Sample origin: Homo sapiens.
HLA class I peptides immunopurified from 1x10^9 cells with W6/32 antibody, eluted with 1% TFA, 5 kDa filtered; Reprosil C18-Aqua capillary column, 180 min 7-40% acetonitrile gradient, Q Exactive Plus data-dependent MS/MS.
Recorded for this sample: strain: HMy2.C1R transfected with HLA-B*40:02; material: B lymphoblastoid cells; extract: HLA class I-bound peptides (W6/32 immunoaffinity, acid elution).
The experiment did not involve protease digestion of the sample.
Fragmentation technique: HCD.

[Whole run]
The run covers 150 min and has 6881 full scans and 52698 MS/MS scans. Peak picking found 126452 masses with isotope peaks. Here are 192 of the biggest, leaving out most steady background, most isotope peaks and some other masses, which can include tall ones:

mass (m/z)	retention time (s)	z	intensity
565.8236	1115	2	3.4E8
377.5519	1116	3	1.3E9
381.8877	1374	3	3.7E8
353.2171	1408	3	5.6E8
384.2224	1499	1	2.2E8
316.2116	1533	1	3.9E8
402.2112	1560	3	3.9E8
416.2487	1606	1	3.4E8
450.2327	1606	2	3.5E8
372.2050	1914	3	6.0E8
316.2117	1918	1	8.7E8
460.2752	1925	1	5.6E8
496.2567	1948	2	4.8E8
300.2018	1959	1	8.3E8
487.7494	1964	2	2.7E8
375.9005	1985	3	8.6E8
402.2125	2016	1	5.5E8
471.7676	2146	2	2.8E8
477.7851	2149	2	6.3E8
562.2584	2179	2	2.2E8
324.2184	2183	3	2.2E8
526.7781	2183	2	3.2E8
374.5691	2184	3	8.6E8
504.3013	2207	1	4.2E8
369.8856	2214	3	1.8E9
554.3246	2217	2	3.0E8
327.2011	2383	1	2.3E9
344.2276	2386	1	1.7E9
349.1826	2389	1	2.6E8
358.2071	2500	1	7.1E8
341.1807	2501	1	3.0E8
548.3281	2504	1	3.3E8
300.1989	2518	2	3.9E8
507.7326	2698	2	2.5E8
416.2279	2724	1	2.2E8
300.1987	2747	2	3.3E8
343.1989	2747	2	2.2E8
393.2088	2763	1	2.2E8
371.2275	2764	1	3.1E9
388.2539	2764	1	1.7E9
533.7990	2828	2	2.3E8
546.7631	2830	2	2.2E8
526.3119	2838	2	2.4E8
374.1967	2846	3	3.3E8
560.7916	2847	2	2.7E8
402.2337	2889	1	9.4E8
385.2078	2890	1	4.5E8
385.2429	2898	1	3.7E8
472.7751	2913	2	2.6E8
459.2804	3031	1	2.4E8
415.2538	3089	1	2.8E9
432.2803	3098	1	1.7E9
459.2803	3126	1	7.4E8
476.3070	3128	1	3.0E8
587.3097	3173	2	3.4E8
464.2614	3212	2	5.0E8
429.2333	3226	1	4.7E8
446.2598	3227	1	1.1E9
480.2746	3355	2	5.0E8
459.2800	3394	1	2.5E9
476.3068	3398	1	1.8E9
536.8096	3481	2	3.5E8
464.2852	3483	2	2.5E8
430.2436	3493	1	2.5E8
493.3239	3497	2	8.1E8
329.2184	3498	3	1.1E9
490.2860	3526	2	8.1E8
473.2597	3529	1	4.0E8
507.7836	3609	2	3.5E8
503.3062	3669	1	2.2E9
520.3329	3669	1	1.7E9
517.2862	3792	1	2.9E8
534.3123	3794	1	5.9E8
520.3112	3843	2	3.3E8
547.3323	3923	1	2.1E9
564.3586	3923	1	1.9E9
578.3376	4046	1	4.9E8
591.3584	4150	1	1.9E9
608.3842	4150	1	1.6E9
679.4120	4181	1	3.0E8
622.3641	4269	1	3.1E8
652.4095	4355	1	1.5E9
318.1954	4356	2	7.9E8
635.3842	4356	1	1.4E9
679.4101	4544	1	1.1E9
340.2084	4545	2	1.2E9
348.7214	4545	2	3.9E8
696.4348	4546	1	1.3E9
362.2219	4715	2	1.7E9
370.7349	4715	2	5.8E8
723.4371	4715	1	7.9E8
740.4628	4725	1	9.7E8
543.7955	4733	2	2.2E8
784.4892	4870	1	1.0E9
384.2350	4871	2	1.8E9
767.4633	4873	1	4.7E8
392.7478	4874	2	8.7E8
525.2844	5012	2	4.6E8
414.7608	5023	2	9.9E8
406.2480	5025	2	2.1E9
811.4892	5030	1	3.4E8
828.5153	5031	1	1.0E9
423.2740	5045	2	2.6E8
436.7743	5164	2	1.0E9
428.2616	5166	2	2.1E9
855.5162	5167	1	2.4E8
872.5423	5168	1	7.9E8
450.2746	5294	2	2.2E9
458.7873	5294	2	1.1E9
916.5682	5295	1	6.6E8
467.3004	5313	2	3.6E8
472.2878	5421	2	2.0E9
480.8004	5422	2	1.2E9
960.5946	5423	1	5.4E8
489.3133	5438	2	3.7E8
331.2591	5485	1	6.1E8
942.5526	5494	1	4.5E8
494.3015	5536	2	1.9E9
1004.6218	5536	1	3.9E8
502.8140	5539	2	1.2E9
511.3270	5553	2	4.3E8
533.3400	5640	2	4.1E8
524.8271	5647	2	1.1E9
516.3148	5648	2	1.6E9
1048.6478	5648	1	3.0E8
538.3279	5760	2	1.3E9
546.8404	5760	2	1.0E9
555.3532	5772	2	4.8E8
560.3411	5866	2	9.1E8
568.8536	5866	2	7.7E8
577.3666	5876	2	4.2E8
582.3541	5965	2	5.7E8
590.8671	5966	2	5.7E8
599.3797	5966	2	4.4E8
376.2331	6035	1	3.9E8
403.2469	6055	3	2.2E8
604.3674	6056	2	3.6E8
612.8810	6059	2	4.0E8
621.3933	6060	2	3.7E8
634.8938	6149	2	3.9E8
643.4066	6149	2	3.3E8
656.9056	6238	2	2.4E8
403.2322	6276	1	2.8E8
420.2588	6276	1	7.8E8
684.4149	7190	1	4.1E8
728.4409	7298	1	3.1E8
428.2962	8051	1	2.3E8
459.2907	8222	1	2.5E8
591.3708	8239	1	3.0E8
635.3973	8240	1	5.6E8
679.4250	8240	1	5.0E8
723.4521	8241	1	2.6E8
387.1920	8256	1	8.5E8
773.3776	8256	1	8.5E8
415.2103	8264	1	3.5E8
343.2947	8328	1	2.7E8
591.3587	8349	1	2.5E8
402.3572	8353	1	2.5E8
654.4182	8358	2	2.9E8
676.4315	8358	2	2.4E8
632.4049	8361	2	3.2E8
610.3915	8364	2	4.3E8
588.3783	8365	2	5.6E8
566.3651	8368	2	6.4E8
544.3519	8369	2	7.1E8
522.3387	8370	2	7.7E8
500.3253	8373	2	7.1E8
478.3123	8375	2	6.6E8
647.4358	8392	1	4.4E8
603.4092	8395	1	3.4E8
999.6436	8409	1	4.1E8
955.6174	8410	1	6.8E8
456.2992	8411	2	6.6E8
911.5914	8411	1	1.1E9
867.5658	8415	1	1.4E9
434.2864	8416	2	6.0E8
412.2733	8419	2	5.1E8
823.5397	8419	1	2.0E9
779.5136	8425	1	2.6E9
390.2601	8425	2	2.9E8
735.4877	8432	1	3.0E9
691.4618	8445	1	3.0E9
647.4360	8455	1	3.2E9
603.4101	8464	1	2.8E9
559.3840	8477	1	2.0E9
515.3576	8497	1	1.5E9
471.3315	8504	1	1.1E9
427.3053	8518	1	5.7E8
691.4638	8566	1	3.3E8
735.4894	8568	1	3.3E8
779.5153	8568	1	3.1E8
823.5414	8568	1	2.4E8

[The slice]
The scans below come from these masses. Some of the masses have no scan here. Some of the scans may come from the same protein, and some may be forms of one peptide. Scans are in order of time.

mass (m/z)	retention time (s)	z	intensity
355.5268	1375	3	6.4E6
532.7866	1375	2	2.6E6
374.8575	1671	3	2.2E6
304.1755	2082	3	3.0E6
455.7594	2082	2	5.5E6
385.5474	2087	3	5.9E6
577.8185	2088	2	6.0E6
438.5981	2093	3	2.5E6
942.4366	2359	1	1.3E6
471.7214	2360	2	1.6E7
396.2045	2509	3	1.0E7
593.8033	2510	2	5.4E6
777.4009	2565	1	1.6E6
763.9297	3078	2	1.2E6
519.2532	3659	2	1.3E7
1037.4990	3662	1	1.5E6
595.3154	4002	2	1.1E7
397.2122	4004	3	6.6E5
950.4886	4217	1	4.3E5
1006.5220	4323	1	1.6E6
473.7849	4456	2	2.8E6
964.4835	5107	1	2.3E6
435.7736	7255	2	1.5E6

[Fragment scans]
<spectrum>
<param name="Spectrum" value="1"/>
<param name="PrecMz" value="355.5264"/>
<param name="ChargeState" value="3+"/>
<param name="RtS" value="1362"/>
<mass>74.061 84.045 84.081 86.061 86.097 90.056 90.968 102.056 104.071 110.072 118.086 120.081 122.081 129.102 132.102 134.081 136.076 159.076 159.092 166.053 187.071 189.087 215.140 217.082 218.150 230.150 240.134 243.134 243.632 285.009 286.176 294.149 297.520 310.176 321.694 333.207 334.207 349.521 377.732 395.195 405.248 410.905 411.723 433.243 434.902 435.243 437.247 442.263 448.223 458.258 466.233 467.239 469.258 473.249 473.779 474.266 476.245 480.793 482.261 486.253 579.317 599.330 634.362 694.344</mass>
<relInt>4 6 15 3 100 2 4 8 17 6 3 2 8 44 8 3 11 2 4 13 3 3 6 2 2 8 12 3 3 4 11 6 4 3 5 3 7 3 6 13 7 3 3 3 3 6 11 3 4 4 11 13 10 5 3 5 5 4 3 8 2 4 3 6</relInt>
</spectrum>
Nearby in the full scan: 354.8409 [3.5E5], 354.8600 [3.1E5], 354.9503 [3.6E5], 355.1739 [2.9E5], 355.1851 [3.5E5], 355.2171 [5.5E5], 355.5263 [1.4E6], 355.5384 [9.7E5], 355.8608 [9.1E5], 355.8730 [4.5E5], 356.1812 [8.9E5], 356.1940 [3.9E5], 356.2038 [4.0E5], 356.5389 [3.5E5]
Annotated peaks:
- 166.05: y1 +M(+15.99)
- 294.15: y2 +K
- 395.20: y3 +T
- 466.23: y4 +A
- 579.32: y5 +I
- 694.34: y6 +D
- 411.72: y7^2 +K
- 476.25: y8^2 +E
- 243.13: b2 +LE
- 486.25: b4 +KD
- 243.63: b4^2
- 230.15: y2-CH4SO
- 448.22: y4-H2O
- 467.24: y8-H2O^2
- 215.14: a2
- 458.26: a4
- 349.52: prec-H2O^3
- 286.18: int. IAT
- 74.06: imm(T)
- 84.05: imm(E-H2O)
- 84.08: imm(K-NH3)
- 86.10: imm(L/I)
- 102.06: imm(E)
Peptide call: LEKDIATKM(+15.99) (confident)
Protein: GATOR2 complex protein MIOS (MIOS, Q9NXC5)

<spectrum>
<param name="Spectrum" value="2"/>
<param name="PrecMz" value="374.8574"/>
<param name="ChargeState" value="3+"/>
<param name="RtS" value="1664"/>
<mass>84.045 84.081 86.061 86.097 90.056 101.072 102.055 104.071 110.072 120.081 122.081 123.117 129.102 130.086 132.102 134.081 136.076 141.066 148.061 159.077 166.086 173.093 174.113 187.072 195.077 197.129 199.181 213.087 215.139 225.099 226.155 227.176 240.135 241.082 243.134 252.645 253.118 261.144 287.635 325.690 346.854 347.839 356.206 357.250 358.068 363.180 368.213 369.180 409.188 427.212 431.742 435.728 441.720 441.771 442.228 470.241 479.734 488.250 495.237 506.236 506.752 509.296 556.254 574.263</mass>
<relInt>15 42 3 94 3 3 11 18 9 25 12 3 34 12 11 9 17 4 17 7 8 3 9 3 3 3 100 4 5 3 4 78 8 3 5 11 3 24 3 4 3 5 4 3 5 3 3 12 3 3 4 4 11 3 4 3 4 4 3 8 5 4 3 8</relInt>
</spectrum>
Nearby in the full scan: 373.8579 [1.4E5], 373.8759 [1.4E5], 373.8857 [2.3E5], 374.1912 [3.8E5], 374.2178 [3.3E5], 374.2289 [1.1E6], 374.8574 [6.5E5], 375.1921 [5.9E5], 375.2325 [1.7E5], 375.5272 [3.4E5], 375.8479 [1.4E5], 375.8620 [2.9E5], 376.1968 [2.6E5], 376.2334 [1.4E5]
Annotated peaks:
- 166.09: y1 +F
- 253.12: y2 +S
- 574.26: y5 +PSH
- 287.64: y5^2
- 435.73: b7^2
- 556.25: y5-H2O
- 240.14: b2-H2O
- 427.21: b7-NH3^2
- 470.24: b8-H2O^2
- 369.18: prec-NH3^3
- 84.05: imm(E-H2O)
- 84.08: imm(K-NH3)
- 102.06: imm(E)
- 110.07: imm(H)
- 120.08: imm(F)
- 136.08: imm(Y)
Peptide call: KEKYPSHSF (fairly confident)
Protein: Inositol monophosphatase 1 (IMPA1, P29218)

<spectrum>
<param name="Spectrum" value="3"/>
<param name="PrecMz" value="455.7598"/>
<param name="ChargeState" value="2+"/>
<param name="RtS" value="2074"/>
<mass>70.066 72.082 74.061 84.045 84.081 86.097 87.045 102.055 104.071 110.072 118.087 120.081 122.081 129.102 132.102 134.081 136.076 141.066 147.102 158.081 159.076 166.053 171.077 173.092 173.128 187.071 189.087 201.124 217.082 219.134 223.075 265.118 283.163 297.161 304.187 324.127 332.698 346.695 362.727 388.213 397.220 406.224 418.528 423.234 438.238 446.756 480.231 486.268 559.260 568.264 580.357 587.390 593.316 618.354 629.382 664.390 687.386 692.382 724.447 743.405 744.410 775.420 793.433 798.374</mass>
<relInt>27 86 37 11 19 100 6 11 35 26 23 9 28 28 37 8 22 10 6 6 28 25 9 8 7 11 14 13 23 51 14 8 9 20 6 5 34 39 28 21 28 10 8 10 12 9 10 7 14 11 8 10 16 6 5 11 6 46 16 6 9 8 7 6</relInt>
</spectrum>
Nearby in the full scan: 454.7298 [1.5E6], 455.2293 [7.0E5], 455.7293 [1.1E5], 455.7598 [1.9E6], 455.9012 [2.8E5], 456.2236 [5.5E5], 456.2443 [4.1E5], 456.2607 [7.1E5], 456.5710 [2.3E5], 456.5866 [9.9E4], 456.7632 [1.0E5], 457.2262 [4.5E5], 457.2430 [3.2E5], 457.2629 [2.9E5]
Annotated peaks:
- 118.09: y1 +V
- 219.13: y2 +T
- 587.39: y5 +RLV
- 724.45: y6 +H
- 362.73: y6^2
- 187.07: b2 +GE
- 324.13: b3 +H
- 480.23: b4 +R
- 593.32: b5 +L
- 297.16: b5^2
- 692.38: b6 +V
- 346.70: b6^2
- 793.43: b7 +T
- 397.22: b7^2
- 201.12: y2-H2O
- 775.42: b7-H2O
- 388.21: b7-H2O^2
- 159.08: a2
- 664.39: a6
- 446.76: prec-H2O^2
- 72.08: imm(V)
- 74.06: imm(T)
- 84.05: imm(E-H2O)
- 86.10: imm(L/I)
- 102.06: imm(E)
- 110.07: imm(H)
Peptide call: GEHRLVTV (confident)
Protein: Tyrosine-protein kinase JAK3 (JAK3, P52333)

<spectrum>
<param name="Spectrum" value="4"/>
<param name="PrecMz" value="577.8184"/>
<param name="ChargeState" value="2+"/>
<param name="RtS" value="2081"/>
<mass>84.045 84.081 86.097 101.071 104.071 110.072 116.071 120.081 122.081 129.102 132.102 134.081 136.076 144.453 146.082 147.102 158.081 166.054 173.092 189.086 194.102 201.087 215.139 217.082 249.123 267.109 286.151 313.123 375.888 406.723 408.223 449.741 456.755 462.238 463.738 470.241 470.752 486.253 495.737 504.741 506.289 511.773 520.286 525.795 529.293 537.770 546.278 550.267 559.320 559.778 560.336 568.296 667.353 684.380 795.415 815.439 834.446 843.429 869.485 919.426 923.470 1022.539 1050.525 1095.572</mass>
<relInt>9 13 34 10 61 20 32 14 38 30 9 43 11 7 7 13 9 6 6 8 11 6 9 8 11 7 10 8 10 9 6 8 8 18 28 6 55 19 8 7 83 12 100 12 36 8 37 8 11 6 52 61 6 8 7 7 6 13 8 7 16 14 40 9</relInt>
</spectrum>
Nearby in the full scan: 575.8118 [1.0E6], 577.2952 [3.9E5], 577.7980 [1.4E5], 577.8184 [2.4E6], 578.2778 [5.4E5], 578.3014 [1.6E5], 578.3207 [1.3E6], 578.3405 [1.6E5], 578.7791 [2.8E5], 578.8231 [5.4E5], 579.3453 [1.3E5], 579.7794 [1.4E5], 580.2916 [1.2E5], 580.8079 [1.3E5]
Annotated peaks:
- 116.07: y1 +P
- 215.14: y2 +V
- 869.49: y7
- 286.15: b2 +RE
- 684.38: b5 +RLE
- 406.72: b6^2 +Q
- 470.75: b7^2 +Q
- 520.29: b8^2 +V
- 667.35: b5-NH3
- 795.42: b6-NH3
- 923.47: b7-NH3
- 462.24: b7-NH3^2
- 1022.54: b8-NH3
- 511.77: b8-NH3^2
- 84.05: imm(E-H2O)
- 86.10: imm(L/I)
- 101.07: imm(Q)
Peptide call: RERLEQQVP (confident)
Protein: Large ribosomal subunit protein uL3 (RPL3, P39023)

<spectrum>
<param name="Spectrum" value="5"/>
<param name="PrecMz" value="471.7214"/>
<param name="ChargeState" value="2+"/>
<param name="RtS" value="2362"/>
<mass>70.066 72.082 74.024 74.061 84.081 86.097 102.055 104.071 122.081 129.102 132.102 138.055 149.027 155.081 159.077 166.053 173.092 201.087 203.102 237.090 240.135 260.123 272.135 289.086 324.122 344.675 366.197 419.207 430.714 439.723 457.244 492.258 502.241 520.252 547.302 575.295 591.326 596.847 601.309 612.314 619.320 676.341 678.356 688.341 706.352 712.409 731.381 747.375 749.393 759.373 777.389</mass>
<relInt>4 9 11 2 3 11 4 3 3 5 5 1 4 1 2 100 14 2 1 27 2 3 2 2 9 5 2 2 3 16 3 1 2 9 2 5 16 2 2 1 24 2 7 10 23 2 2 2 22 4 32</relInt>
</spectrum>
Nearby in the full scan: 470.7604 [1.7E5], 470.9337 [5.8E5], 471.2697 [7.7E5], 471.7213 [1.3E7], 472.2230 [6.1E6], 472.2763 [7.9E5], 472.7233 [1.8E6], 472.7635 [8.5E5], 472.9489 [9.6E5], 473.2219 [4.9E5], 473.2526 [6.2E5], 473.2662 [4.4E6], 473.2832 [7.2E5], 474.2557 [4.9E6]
Annotated peaks:
- 166.05: y1 +M(+15.99)
- 237.09: y2 +A
- 324.12: y3 +S
- 272.14: b2 +RD
- 419.21: b3 +F
- 520.25: b4 +T
- 619.32: b5 +V
- 706.35: b6 +S
- 777.39: b7 +A
- 102.06: y1-CH4SO
- 173.09: y2-CH4SO
- 260.12: y3-CH4SO
- 502.24: b4-H2O
- 601.31: b5-H2O
- 688.34: b6-H2O
- 344.68: b6-H2O^2
- 759.37: b7-H2O
- 492.26: a4
- 591.33: a5
- 678.36: a6
- 749.39: a7
- 439.72: prec-CH4SO^2
- 159.08: int. SA
- 72.08: imm(V)
- 74.06: imm(T)
Peptide call: RDFTVSAM(+15.99) (confident)
Protein: Eukaryotic initiation factor 4A-I (EIF4A1, P60842)

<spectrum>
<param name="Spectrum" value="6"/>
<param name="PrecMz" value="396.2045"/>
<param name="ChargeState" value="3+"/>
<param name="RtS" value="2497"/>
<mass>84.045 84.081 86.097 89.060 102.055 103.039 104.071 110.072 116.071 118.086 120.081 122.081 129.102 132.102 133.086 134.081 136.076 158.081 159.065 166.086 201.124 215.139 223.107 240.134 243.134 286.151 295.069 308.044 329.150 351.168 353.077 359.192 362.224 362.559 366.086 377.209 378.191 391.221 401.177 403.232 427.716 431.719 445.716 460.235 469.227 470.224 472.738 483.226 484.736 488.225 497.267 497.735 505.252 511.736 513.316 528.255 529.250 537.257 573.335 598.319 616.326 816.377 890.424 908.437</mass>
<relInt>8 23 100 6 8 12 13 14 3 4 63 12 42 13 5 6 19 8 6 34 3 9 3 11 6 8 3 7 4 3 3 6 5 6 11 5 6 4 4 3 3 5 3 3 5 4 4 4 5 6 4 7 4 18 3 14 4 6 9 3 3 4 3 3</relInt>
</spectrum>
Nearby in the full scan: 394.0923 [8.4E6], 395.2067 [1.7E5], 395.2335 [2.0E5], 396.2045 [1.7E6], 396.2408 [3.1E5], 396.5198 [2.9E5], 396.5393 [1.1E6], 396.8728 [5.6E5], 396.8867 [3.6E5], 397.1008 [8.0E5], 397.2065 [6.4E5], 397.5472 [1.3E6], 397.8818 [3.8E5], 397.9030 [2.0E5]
Annotated peaks:
- 166.09: y1 +F
- 329.15: y2 +Y
- 816.38: y6
- 472.74: y7^2 +K
- 537.26: y8^2 +E
- 243.13: b2 +IE
- 528.26: y8-H2O^2
- 215.14: a2
- 359.19: int. KET
- 84.05: imm(E-H2O)
- 84.08: imm(K-NH3)
- 86.10: imm(L/I)
- 102.06: imm(E)
- 120.08: imm(F)
- 136.08: imm(Y)
Peptide call: IEKETKEYF (confident)
Protein: Lanosterol 14-alpha demethylase (CYP51A1, Q16850)

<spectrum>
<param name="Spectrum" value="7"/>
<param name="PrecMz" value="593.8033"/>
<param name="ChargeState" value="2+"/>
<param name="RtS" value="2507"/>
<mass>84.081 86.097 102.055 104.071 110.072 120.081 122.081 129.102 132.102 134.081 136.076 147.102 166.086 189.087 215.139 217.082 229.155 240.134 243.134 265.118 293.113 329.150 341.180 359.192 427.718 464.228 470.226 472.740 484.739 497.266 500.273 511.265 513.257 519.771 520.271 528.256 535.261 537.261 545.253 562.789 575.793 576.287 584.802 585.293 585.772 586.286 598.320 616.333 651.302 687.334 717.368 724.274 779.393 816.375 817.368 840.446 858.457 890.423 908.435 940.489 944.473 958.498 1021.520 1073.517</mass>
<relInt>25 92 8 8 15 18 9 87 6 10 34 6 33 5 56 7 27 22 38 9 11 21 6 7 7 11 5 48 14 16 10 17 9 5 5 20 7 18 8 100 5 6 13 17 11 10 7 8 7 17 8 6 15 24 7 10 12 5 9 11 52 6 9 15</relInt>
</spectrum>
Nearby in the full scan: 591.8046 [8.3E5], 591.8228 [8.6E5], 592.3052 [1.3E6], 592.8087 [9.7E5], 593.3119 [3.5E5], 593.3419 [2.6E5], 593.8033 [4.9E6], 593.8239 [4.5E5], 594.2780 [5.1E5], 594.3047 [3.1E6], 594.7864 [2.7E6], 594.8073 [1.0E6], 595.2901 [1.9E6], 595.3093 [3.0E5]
The same neutral mass as scan 6, at another charge and at about the same time. Shared peaks include that scan's b2, y1, y2, y6, y7^2 and y8^2.
Annotated peaks:
- 166.09: y1 +F
- 329.15: y2 +Y
- 586.29: y4 +KE
- 687.33: y5 +T
- 816.38: y6 +E
- 944.47: y7 +K
- 472.74: y7^2
- 1073.52: y8 +E
- 537.26: y8^2
- 243.13: b2 +IE
- 500.27: b4 +KE
- 858.46: b7 +TKE
- 1021.52: b8 +Y
- 511.27: b8^2
- 464.23: y7-NH3^2
- 528.26: y8-H2O^2
- 840.45: b7-H2O
- 215.14: a2
- 584.80: prec-H2O^2
- 585.29: prec-NH3^2
- 265.12: int. EY-CO
- 293.11: int. EY
- 341.18: int. KET-H2O
- 359.19: int. KET
- 84.08: imm(K-NH3)
- 86.10: imm(L/I)
- 102.06: imm(E)
- 120.08: imm(F)
- 136.08: imm(Y)
Peptide call: IEKETKEYF (confident)
Protein: Lanosterol 14-alpha demethylase (CYP51A1, Q16850)

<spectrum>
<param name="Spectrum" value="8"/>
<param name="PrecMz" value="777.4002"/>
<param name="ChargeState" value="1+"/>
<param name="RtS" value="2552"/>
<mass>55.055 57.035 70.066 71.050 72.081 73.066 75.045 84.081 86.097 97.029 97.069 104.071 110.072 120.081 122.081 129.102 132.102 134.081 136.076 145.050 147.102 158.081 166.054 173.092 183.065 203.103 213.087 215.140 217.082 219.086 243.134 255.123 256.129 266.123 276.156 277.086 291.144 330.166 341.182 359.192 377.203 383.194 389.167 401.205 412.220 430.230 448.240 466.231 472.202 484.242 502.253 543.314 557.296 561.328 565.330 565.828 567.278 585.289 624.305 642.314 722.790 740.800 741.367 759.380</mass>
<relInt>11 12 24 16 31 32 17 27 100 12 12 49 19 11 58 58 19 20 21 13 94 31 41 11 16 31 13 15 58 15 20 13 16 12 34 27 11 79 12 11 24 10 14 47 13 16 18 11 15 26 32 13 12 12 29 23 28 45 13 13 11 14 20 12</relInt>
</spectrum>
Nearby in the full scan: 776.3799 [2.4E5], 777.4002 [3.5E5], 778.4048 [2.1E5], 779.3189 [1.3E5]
Annotated peaks:
- 276.16: y3 +TGV
- 377.20: y4 +T
- 448.24: y5 +A
- 561.33: y6 +I
- 217.08: b2 +SE
- 330.17: b3 +I
- 401.21: b4 +A
- 502.25: b5 +T
- 359.19: y4-H2O
- 430.23: y5-H2O
- 543.31: y6-H2O
- 383.19: b4-H2O
- 484.24: b5-H2O
- 585.29: b6-H2O
- 642.31: b7-H2O
- 759.38: prec-H2O
- 72.08: imm(V)
- 86.10: imm(L/I)
Peptide call: SEIATTGV (confident)
Protein: E3 SUMO-protein ligase PIAS4 (PIAS4, Q8N2W9)

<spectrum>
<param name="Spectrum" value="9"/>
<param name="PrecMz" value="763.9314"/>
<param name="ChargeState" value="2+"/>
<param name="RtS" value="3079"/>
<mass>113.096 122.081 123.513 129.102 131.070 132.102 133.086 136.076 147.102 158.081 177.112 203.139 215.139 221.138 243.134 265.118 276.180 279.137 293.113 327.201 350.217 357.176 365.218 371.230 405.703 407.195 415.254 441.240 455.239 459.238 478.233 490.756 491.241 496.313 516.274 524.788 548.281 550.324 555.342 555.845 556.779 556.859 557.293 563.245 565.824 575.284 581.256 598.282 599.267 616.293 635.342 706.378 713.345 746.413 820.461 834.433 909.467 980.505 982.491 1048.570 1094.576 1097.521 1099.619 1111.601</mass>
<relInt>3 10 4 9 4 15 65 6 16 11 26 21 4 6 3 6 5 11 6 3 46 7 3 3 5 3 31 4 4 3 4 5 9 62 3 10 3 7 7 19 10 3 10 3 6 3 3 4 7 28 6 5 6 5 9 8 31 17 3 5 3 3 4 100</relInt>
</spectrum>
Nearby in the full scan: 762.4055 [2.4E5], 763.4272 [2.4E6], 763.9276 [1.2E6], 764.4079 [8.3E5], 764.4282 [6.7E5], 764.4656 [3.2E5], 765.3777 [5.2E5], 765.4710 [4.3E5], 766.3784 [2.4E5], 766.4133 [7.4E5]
Annotated peaks: -
Peptide call: no reliable match

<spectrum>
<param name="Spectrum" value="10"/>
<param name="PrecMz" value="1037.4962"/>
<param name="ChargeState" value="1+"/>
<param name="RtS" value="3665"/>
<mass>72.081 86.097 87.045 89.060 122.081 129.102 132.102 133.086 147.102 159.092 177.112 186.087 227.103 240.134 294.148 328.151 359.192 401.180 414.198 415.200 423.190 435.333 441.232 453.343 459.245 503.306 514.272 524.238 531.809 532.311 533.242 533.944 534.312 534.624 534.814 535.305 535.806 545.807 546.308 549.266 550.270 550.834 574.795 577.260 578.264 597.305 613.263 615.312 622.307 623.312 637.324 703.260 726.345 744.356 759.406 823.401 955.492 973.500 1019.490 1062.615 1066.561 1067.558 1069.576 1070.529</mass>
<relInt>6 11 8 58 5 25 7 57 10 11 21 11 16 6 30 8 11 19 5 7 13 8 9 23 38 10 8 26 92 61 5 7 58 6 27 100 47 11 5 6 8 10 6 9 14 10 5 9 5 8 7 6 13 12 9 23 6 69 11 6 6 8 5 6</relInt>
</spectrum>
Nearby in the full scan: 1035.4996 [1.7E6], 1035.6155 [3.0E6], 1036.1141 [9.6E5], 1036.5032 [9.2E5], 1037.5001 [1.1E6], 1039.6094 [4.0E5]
Annotated peaks:
- 294.15: y2 +KM(+15.99)
- 423.19: y3 +E
- 524.24: y4 +T
- 637.32: y5 +L
- 823.40: y6 +W
- 401.18: b3 +VDW
- 615.31: b5 +LT
- 744.36: b6 +E
- 359.19: y3-CH4SO
- 759.41: y6-CH4SO
- 597.31: b5-H2O
- 726.35: b6-H2O
- 973.50: prec-CH4SO
- 1019.49: prec-H2O
- 72.08: imm(V)
- 86.10: imm(L/I)
- 159.09: imm(W)
Peptide call: VDWLTEKM(+15.99) (confident)
Protein: Eukaryotic initiation factor 4A-I (EIF4A1, P60842) (or a close relative)

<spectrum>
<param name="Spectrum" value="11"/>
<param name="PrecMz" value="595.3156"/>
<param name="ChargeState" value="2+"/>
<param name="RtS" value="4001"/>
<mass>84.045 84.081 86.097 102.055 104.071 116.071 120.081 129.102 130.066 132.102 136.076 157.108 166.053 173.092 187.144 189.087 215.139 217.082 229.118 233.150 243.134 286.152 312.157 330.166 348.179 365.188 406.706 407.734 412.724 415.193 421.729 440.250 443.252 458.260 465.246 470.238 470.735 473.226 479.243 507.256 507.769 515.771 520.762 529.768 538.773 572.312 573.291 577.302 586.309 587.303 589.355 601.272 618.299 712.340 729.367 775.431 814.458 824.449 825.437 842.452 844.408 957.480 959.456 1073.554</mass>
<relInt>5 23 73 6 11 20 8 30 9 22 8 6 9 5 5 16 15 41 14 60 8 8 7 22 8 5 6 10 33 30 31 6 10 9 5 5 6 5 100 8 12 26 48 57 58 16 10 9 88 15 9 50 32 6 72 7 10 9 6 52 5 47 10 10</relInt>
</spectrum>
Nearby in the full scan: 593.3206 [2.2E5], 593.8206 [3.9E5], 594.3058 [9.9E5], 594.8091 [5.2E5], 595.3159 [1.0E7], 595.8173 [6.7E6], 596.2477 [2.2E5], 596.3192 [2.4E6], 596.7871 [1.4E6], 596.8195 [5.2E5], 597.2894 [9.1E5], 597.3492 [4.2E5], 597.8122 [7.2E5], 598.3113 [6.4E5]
Annotated peaks:
- 132.10: y1 +L
- 233.15: y2 +T
- 348.18: y3 +D
- 589.36: y5 +KL
- 775.43: y6 +W
- 286.15: b2 +RE
- 415.19: b3 +E
- 601.27: b4 +W
- 729.37: b5 +K
- 365.19: b5^2
- 842.45: b6 +L
- 421.73: b6^2
- 957.48: b7 +D
- 479.24: b7^2
- 529.77: b8^2 +T
- 215.14: y2-H2O
- 330.17: y3-H2O
- 443.25: y4-H2O
- 712.34: b5-NH3
- 824.45: b6-H2O
- 412.72: b6-H2O^2
- 470.24: b7-H2O^2
- 470.74: b7-NH3^2
- 520.76: b8-H2O^2
- 814.46: a6
- 586.31: prec-H2O^2
- 189.09: int. DT-CO
- 217.08: int. DT
- 229.12: int. LD
- 458.26: int. KLDT
- 84.05: imm(E-H2O)
- 84.08: imm(K-NH3)
- 86.10: imm(L/I)
- 102.06: imm(E)
Peptide call: REEWKLDTL (confident)
Protein: Eukaryotic initiation factor 4A-I (EIF4A1, P60842) (or a close relative)

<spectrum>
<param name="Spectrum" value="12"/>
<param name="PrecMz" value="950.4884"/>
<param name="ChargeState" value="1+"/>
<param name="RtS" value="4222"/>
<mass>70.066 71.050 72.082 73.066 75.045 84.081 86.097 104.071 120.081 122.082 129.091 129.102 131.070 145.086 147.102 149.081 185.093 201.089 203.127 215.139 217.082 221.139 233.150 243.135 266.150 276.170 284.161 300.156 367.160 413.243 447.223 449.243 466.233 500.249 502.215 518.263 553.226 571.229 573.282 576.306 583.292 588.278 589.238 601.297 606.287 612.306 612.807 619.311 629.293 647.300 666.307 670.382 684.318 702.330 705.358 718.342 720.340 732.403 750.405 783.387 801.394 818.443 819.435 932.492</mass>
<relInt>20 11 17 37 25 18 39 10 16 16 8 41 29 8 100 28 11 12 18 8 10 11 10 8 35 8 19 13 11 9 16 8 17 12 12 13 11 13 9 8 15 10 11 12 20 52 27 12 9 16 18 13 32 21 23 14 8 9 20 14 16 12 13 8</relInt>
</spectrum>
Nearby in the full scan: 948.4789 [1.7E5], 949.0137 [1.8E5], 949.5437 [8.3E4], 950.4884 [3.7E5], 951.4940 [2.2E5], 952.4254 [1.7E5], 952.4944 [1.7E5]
Annotated peaks:
- 233.15: y2 +TL
- 750.41: y7
- 201.09: b2 +AE
- 647.30: b6
- 718.34: b7 +A
- 215.14: y2-H2O
- 449.24: y4-H2O
- 367.16: b4-H2O
- 466.23: b5-H2O
- 629.29: b6-H2O
- 619.31: a6
- 70.07: imm(P)
- 72.08: imm(V)
- 86.10: imm(L/I)
Peptide call: AEPSVYATL (fairly confident)
Protein: Leukocyte immunoglobulin-like receptor subfamily B member 4 (LILRB4, Q8NHJ6)

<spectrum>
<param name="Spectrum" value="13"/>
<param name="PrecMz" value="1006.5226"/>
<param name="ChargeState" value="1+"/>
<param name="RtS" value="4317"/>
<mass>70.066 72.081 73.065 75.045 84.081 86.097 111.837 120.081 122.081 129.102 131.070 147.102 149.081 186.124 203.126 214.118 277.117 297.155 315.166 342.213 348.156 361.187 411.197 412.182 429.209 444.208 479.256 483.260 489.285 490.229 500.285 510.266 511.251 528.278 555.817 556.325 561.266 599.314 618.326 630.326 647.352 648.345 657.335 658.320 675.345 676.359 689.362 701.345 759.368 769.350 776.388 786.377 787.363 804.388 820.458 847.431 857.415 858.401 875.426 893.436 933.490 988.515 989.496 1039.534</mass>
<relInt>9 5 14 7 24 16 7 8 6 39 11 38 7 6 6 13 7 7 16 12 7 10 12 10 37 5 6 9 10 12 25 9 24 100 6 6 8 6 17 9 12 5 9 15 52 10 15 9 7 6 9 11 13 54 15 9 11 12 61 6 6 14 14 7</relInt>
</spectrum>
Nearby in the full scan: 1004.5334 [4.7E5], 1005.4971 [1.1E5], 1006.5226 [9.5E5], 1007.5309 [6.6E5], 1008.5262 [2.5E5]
Annotated peaks:
- 820.46: y7
- 315.17: b3 +GEK
- 429.21: b4 +N
- 528.28: b5 +V
- 675.35: b6 +F
- 804.39: b7 +E
- 875.43: b8 +A
- 411.20: b4-H2O
- 412.18: b4-NH3
- 510.27: b5-H2O
- 511.25: b5-NH3
- 657.34: b6-H2O
- 658.32: b6-NH3
- 786.38: b7-H2O
- 787.36: b7-NH3
- 857.42: b8-H2O
- 858.40: b8-NH3
- 500.29: a5
- 647.35: a6
- 847.43: a8
- 988.52: prec-H2O
- 989.50: prec-NH3
- 186.12: int. NV-CO
- 214.12: int. NV
- 277.12: int. FE
- 342.21: int. KNV
- 348.16: int. FEA
- 361.19: int. NVF
- 489.29: int. KNVF
- 490.23: int. NVFE
- 72.08: imm(V)
- 84.08: imm(K-NH3)
- 86.10: imm(L/I)
- 120.08: imm(F)
Peptide call: GEKNVFEAL (confident)
Protein: Lanosterol 14-alpha demethylase (CYP51A1, Q16850)

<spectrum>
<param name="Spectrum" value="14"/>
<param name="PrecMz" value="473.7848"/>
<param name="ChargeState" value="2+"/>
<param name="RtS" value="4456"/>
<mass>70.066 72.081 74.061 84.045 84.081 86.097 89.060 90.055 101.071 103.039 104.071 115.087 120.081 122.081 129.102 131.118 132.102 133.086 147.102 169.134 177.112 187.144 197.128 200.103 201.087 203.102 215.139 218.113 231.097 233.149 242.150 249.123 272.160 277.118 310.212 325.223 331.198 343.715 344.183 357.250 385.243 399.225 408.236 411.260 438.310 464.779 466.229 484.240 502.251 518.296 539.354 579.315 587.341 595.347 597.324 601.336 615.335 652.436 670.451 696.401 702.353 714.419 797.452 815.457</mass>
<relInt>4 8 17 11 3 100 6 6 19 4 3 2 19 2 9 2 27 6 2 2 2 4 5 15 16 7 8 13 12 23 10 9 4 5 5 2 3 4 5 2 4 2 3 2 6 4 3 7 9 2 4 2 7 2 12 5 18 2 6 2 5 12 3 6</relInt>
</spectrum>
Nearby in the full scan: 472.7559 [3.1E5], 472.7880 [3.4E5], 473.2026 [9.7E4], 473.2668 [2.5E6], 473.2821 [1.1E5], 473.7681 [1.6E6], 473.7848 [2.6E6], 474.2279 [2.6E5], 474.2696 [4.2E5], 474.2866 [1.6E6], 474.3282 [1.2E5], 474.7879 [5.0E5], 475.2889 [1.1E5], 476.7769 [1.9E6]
Annotated peaks:
- 132.10: y1 +L
- 233.15: y2 +T
- 670.45: y6
- 277.12: b2 +FE
- 601.34: b5 +KPV
- 714.42: b6 +L
- 408.24: b7^2 +T
- 215.14: y2-H2O
- 652.44: y6-H2O
- 696.40: b6-H2O
- 797.45: b7-H2O
- 249.12: a2
- 464.78: prec-H2O^2
- 169.13: int. PV-CO
- 197.13: int. PV
- 310.21: int. PVL
- 325.22: int. KPV
- 411.26: int. PVLT
- 438.31: int. KPVL
- 70.07: imm(P)
- 72.08: imm(V)
- 74.06: imm(T)
- 84.05: imm(E-H2O)
- 84.08: imm(K-NH3)
- 86.10: imm(L/I)
- 120.08: imm(F)
Peptide call: FEKPVLTL (fairly confident)
Protein: GATOR2 complex protein MIOS (MIOS, Q9NXC5)

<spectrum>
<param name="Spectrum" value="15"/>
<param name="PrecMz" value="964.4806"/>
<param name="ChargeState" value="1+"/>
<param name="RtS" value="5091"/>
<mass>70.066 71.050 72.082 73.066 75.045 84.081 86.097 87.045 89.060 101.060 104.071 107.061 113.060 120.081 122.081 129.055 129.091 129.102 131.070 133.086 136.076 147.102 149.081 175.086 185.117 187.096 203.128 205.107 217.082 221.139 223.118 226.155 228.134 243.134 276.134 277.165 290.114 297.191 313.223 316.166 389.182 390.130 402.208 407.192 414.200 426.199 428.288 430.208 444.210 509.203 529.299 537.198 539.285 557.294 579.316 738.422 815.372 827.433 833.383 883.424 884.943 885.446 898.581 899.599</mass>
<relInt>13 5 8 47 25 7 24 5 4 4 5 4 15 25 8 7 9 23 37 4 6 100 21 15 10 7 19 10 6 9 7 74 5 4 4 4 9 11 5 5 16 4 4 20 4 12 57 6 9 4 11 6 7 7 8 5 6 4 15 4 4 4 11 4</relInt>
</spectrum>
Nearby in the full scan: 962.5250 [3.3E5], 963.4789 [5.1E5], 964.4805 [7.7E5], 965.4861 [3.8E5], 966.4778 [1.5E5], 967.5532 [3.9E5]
Annotated peaks:
- 428.29: y4
- 738.42: y6 +YF
- 390.13: b3 +(-17.03)-QDY
- 537.20: b4 +F
- 833.38: b7 +PKA
- 313.22: y3-H2O
- 815.37: b7-H2O
- 509.20: a4
- 70.07: imm(P)
- 84.08: imm(K-NH3)
- 86.10: imm(L/I)
- 120.08: imm(F)
- 136.08: imm(Y)
Peptide call: (-17.03)-QDYFPKAL (fairly confident)
Protein: Ran GTPase-activating protein 1 (RANGAP1, P46060)

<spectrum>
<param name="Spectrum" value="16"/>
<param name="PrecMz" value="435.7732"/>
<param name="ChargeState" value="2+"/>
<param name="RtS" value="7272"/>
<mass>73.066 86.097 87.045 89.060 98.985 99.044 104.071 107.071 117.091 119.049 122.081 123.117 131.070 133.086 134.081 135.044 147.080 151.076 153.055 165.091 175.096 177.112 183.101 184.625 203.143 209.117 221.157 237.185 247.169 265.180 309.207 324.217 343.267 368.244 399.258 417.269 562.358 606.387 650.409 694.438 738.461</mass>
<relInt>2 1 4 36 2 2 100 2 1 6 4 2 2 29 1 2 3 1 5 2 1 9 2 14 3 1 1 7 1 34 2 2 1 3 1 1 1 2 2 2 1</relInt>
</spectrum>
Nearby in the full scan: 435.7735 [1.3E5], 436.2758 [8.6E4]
Annotated peaks: -
Peptide call: no confident match

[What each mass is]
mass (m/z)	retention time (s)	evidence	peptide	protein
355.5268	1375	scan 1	LEKDIATKM(+15.99)	MIOS
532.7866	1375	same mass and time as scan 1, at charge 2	LEKDIATKM(+15.99)	MIOS
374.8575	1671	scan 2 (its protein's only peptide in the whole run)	KEKYPSHSF	IMPA1 (rests on one peptide)
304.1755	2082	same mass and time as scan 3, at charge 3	GEHRLVTV	JAK3
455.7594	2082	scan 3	GEHRLVTV	JAK3
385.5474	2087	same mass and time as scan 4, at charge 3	RERLEQQVP	RPL3
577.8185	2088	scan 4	RERLEQQVP	RPL3
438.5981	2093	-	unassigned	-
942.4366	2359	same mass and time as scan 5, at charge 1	RDFTVSAM(+15.99)	EIF4A1
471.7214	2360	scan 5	RDFTVSAM(+15.99)	EIF4A1
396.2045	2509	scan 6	IEKETKEYF	CYP51A1
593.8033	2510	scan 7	IEKETKEYF	CYP51A1
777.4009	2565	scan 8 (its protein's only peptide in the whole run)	SEIATTGV	PIAS4 (rests on one peptide)
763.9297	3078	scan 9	unassigned	-
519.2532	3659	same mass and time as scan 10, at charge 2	VDWLTEKM(+15.99)	EIF4A1 (or a close relative)
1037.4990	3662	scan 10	VDWLTEKM(+15.99)	EIF4A1 (or a close relative)
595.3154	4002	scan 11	REEWKLDTL	EIF4A1 (or a close relative)
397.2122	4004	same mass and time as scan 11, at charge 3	REEWKLDTL	EIF4A1 (or a close relative)
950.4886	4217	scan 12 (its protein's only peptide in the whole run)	AEPSVYATL	LILRB4 (rests on one peptide)
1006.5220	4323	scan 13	GEKNVFEAL	CYP51A1
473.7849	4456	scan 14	FEKPVLTL	MIOS
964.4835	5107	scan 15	(-17.03)-QDYFPKAL	RANGAP1
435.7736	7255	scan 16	unassigned	-

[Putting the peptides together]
- Scans 1 and 14: 2 peptides of GATOR2 complex protein MIOS (MIOS, Q9NXC5). These scans cover residues 256-263 and 386-394 of its 875 residues.
- Scans 5, 10 and 11: 3 peptides of Eukaryotic initiation factor 4A-I (EIF4A1, P60842). These scans cover residues 255-263, 285-292 and 295-302 of its 406 residues. 2 of the peptides could also come from a close relative.
- Scans 6, 7 and 13: 2 peptides of Lanosterol 14-alpha demethylase (CYP51A1, Q16850). These scans cover residues 181-189 and 196-204 of its 509 residues.